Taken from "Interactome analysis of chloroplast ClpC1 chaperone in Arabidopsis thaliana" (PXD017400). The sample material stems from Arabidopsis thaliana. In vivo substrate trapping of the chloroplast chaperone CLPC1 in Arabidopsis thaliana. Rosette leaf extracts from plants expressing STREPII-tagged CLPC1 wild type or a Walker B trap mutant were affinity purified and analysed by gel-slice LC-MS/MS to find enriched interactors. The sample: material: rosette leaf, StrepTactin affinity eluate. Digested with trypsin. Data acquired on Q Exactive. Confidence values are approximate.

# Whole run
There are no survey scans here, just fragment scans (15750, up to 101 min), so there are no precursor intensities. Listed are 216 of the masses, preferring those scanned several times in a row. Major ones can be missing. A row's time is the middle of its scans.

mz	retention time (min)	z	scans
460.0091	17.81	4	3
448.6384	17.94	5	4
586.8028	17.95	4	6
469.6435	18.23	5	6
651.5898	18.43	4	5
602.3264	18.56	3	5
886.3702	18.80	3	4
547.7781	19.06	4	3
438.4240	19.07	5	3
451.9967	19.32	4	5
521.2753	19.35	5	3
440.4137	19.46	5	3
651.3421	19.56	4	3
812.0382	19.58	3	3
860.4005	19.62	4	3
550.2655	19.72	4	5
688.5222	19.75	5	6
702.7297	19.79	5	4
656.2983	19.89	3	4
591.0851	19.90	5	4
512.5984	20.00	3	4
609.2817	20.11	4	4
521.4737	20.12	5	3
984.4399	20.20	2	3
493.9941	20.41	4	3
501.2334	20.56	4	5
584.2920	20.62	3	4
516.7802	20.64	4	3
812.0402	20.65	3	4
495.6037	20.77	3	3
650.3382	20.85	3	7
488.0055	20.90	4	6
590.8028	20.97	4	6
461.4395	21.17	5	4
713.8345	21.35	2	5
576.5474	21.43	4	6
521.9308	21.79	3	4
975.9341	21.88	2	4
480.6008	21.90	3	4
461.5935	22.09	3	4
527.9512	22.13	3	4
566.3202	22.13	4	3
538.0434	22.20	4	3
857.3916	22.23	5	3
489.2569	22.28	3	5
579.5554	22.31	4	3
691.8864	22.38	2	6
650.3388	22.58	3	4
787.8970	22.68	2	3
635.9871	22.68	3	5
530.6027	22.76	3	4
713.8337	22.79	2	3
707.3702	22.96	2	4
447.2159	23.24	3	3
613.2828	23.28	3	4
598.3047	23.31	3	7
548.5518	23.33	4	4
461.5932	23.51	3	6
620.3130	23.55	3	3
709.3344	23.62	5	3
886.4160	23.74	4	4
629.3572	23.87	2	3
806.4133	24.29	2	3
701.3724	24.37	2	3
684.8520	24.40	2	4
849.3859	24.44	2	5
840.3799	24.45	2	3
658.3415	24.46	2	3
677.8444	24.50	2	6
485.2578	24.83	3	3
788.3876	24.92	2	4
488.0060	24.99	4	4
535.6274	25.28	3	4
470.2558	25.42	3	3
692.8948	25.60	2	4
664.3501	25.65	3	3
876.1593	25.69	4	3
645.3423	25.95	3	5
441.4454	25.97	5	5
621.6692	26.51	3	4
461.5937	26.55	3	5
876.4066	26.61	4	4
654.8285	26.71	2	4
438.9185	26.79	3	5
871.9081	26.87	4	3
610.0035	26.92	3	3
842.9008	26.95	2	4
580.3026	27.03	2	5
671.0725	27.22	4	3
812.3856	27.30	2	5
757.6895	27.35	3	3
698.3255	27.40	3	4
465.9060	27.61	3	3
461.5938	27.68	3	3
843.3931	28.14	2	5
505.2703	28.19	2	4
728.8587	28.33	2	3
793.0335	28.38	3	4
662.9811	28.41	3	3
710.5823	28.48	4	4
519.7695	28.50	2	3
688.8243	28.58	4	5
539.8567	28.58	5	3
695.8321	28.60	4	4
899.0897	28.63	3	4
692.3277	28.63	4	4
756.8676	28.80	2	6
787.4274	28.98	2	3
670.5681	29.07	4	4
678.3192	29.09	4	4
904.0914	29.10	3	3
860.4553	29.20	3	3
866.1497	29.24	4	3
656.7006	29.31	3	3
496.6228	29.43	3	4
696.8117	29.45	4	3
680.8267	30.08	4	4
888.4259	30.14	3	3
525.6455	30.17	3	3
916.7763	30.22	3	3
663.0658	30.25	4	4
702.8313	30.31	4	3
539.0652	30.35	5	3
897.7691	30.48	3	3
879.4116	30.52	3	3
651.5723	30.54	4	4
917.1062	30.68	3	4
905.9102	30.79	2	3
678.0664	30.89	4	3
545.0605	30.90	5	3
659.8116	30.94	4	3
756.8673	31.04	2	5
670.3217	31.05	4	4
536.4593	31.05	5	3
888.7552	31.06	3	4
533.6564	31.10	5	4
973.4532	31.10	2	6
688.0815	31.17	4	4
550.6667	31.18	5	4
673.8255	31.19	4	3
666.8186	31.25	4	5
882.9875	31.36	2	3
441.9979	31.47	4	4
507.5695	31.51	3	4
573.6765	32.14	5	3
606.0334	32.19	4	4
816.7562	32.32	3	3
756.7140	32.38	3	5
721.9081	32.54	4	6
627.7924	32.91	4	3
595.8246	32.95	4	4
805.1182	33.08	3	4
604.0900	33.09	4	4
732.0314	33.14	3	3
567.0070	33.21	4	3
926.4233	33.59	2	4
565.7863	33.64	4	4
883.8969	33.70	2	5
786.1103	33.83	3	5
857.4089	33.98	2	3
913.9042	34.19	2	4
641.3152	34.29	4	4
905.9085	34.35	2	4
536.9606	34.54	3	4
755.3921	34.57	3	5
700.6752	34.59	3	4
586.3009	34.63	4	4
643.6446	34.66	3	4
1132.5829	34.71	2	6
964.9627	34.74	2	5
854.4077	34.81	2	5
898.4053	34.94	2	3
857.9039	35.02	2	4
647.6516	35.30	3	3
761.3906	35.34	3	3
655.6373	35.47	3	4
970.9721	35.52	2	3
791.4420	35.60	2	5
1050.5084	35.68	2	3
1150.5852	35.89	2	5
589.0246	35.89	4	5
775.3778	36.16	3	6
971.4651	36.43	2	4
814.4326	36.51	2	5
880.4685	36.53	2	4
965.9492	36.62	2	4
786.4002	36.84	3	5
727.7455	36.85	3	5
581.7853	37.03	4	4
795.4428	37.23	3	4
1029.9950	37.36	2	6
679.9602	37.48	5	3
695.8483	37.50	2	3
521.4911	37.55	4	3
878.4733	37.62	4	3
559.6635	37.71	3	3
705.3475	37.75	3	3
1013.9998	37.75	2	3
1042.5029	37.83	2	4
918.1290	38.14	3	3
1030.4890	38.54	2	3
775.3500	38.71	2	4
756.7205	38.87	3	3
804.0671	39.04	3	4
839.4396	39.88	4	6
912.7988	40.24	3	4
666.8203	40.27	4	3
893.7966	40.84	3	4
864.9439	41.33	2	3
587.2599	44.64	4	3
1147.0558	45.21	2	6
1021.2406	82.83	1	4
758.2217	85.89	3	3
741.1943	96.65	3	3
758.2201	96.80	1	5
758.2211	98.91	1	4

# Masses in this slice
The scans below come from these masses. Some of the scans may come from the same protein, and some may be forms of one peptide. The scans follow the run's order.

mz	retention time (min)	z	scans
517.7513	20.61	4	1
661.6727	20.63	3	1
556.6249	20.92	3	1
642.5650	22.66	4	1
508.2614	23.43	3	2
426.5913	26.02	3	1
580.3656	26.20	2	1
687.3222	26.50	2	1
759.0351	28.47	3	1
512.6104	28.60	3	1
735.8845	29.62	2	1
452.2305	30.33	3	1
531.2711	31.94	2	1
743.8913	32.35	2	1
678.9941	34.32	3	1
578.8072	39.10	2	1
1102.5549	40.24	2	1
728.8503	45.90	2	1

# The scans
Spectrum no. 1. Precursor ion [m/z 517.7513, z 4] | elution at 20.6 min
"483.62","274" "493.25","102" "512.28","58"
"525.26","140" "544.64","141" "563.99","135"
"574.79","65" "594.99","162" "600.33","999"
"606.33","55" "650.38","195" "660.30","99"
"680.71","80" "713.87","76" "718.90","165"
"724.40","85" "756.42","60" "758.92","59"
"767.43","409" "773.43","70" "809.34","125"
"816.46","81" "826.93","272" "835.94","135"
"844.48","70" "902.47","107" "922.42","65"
Call: none found

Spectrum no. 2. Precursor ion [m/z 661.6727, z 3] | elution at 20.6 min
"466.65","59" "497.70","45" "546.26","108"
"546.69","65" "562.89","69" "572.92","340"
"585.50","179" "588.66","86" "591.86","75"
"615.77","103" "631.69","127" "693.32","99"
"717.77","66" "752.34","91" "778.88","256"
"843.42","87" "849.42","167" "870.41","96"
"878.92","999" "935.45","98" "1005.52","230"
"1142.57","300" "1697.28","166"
Call: IIAETGAGQHGVATATVC(cam)AR
Match confidence: very likely
Fragment assignments: y16++ 778.88; y8 849.42; y18-NH3++ 870.41; y18++ 878.92; y10 1005.52; y11 1142.57

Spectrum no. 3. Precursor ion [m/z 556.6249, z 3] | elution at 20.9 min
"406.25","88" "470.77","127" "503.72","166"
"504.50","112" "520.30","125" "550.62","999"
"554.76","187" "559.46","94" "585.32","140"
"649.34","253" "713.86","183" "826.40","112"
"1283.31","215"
Call: QLEEEVEVRGPPASK
Match confidence: very likely
Fragment assignments: y8++ 406.25; y9++ 470.77; y10++ 520.30; p-H2O+++ 550.62; y12++ 649.34; y13++ 713.86

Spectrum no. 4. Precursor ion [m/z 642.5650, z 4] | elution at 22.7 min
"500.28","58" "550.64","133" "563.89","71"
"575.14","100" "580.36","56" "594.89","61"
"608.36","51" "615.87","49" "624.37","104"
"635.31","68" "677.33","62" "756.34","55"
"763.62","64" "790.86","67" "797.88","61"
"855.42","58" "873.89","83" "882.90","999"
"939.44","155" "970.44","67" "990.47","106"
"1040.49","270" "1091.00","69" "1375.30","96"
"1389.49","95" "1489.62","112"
Call: ATITTTTLPSHDETKTESTEFEK
Match confidence: very likely
Fragment assignments: y5-H2O 635.31; y13++ 790.86; y15-H2O++ 873.89; y15++ 882.90; y16++ 939.44; y8 970.44; y18++ 1040.49; y19++ 1091.00

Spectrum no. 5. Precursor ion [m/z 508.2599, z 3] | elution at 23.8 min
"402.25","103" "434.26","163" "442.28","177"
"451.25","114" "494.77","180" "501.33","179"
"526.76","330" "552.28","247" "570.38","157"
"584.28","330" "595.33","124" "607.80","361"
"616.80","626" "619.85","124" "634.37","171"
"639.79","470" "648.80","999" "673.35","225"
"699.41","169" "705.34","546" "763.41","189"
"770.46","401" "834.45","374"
Call: LLEDSMAEKMLSR
Match confidence: likely
Runners-up: LLEDSMAEKM(ox)LAR - long shot
Another sequence also explains some of the peaks.
Fragment assignments (first sequence): y9++ 526.76; y10++ 584.28; y5 634.37; y11-H2O++ 639.79; y11++ 648.80; y12++ 705.34; y6 763.41; y7 834.45

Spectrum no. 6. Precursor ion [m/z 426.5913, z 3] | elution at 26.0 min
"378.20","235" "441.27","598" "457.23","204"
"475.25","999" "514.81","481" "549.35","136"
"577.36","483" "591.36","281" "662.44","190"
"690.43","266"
Call: VLGHGLLLPGSSK
Match confidence: very likely
Fragment assignments: y4 378.20; y5 475.25; b6 577.36; a7 662.44; b7 690.43

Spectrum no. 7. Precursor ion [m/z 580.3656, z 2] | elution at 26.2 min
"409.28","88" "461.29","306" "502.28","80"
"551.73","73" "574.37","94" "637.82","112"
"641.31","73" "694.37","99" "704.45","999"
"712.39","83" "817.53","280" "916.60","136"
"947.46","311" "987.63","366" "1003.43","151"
Call: TAAVLPHILPK
Match confidence: very likely
Fragment assignments: internal LPHI 461.29; y6 704.45; y7 817.53; y8 916.60; y9 987.63

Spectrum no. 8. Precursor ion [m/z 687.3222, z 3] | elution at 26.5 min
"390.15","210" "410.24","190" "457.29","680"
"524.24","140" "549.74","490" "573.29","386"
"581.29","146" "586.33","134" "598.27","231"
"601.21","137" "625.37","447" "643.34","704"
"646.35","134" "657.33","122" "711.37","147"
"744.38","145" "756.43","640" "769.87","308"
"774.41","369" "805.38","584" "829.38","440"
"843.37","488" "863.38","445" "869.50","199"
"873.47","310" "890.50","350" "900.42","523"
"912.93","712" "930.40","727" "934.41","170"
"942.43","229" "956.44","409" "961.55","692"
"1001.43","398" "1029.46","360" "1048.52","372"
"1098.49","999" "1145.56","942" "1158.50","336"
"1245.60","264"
Call: FSSQAGRFPFAGSEEDAQK with an M+1 precursor
Match confidence: very likely
Fragment assignments: y14++ 769.87; y15++ 805.38; y8 863.38; y17++ 912.93; y9 934.41; y18++ 956.44

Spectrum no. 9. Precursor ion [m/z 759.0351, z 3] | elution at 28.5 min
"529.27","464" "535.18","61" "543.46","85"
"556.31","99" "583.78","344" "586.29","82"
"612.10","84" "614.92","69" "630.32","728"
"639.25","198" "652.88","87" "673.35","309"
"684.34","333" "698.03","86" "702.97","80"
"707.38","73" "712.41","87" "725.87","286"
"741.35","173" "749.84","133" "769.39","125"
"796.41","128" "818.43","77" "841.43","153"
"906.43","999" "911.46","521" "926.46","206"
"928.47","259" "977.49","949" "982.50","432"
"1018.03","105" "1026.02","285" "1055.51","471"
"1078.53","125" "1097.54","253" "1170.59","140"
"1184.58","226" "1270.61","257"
Call: GKDVGVGVEVDENAFETPQER
Match confidence: very likely
Fragment assignments: y4 529.27; b6 556.31; b12-H2O++ 583.78; y5 630.32; b8 712.41; y6-H2O 741.35; b9 841.43; y7 906.43; b12 1184.58

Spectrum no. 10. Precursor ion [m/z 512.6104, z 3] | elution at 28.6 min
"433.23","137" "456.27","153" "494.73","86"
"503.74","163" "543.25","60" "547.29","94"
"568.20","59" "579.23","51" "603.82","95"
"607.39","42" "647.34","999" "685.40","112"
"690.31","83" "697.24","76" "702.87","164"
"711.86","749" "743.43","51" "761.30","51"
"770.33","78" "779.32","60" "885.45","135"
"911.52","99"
Call: IESLIDREYLER
Match confidence: very likely
Fragment assignments: y6++ 433.23; y8++ 547.29; y9++ 603.82; y10++ 647.34; y11-H2O++ 702.87; y11++ 711.86

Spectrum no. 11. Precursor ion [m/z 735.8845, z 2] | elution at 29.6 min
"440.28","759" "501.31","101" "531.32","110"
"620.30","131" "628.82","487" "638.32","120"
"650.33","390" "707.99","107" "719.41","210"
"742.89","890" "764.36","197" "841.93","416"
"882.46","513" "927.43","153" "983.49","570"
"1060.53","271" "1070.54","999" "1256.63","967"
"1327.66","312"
Call: TLWSTYTSIKDR
Match confidence: very likely
Fragment assignments: y4 531.32; y10-NH3++ 620.30; y10++ 628.82; y6 719.41; y7 882.46; y9 1070.54; y10 1256.63

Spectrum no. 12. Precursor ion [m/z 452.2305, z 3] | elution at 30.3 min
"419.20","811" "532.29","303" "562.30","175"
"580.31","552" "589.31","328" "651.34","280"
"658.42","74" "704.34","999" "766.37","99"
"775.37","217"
Call: RFDLGDAEYLR
Match confidence: near certain
Fragment assignments: b3 419.20; b4 532.29; y4-H2O 562.30; y4 580.31; b5 589.31; y5 651.34; b6 704.34; y6 766.37; b7 775.37

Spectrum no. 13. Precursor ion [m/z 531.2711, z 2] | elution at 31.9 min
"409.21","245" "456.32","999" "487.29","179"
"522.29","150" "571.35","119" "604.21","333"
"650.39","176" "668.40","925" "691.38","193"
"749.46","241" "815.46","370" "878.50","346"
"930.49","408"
Call: MDFPDPVIK
Match confidence: near certain
Fragment assignments: y4 456.32; internal PDPVI 522.29; y5 571.35; y6-H2O 650.39; y6 668.40; y7 815.46; y8 930.49

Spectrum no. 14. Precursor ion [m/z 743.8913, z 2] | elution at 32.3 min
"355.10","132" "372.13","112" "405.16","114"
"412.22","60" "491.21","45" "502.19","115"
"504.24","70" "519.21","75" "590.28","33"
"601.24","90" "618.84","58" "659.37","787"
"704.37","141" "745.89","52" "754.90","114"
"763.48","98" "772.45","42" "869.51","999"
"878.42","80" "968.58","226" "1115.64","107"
Call: NPC(cam)FVPIPGSGLTK
Match confidence: very likely
Fragment assignments: b3-NH3 355.10; b3 372.13; internal PC(cam)F 405.16; b4 519.21; b5-NH3 601.24; y7 659.37; y8 772.45; y9 869.51; y10 968.58; y11 1115.64

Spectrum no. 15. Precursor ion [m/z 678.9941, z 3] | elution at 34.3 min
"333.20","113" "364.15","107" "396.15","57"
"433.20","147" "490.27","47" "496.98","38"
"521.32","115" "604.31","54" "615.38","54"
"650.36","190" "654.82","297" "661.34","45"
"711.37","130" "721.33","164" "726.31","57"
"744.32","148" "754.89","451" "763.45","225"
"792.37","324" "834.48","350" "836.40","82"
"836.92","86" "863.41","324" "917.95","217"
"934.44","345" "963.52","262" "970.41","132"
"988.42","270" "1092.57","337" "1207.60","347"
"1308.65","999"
Call: AEYYSITDEEALEAFKR
Match confidence: near certain
Fragment assignments: b3 364.15; y4 521.32; y10++ 604.31; y5 650.36; y11++ 654.82; y12++ 711.37; y13++ 754.89; y6 763.45; y7 834.48; y15++ 917.95; y8 963.52; y9 1092.57; y10 1207.60; y11 1308.65

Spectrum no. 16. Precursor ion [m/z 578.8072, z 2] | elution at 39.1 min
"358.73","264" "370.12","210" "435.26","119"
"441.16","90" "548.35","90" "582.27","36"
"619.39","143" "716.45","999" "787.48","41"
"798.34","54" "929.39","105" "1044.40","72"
Call: (pyro)-QEEAPALFLR
Match confidence: near certain
Fragment assignments: y6++ 358.73; b3 370.12; y3 435.26; b4 441.16; y4 548.35; y5 619.39; y6 716.45; y7 787.48

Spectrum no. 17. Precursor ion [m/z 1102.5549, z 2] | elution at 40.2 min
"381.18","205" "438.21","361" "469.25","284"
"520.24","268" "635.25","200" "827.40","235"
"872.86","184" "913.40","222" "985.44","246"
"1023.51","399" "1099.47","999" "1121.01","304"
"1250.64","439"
Call: (pyro)-QPTAGLQFQQVFLKDTDER
Match confidence: very likely
Fragment assignments: b4 381.18; y4 520.24; y5 635.25; y13++ 827.40; y8 1023.51; y10 1250.64

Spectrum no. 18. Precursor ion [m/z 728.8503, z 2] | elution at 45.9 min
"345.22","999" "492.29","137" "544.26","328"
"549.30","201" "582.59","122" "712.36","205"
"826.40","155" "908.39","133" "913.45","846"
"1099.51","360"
Call: (pyro)-QFVWSNYGFPTK
Match confidence: near certain
Fragment assignments: y3 345.22; y4 492.29; b4 544.26; y5 549.30; y6 712.36; y7 826.40; b7 908.39; y8 913.45; y9 1099.51

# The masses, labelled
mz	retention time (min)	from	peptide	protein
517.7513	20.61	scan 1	unassigned	-
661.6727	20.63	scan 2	IIAETGAGQHGVATATVC(cam)AR	TSB1 (or a close relative)
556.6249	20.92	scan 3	QLEEEVEVRGPPASK	EDD1
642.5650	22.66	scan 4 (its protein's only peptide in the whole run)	ATITTTTLPSHDETKTESTEFEK	SOT18 (rests on one peptide)
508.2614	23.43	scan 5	LLEDSMAEKMLSR (uncertain)	CLPC2, if the peptide is right
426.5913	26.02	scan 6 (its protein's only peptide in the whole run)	VLGHGLLLPGSSK	BIG (rests on one peptide)
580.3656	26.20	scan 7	TAAVLPHILPK	ILA
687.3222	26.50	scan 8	FSSQAGRFPFAGSEEDAQK with an M+1 precursor	UBA2
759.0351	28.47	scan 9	GKDVGVGVEVDENAFETPQER	EDD1
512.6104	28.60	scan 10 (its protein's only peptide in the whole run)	IESLIDREYLER	CUL4 (rests on one peptide)
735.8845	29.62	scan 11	TLWSTYTSIKDR	EDD1
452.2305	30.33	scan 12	RFDLGDAEYLR	SBE2.1
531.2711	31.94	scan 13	MDFPDPVIK	CPEFG
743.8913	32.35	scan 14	NPC(cam)FVPIPGSGLTK	SPP
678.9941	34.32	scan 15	AEYYSITDEEALEAFKR	TSB1
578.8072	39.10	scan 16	(pyro)-QEEAPALFLR	ILA
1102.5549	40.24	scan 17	(pyro)-QPTAGLQFQQVFLKDTDER	SPP
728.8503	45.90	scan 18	(pyro)-QFVWSNYGFPTK	MMT1

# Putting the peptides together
- Scans 2 and 15: 2 peptides of Tryptophan synthase beta chain 1, chloroplastic (TSB1, P14671). These scans cover residues 184-203 and 400-416 of its 470 residues. 1 of the peptides could also come from a close relative.
- Scans 3, 9 and 11: 3 peptides of Glycine--tRNA ligase, chloroplastic/mitochondrial 2 (EDD1, Q8L785). These scans cover residues 445-459 and 971-1003 of its 1067 residues.
- Scans 7 and 16: 2 peptides of Protein ILITYHIA (ILA, F4I893). These scans cover residues 1394-1403 and 2101-2111 of its 2696 residues.
- Scans 14 and 17: 2 peptides of Stromal processing peptidase, chloroplastic (SPP, Q9FIH8). These scans cover residues 741-754 and 990-1008 of its 1265 residues.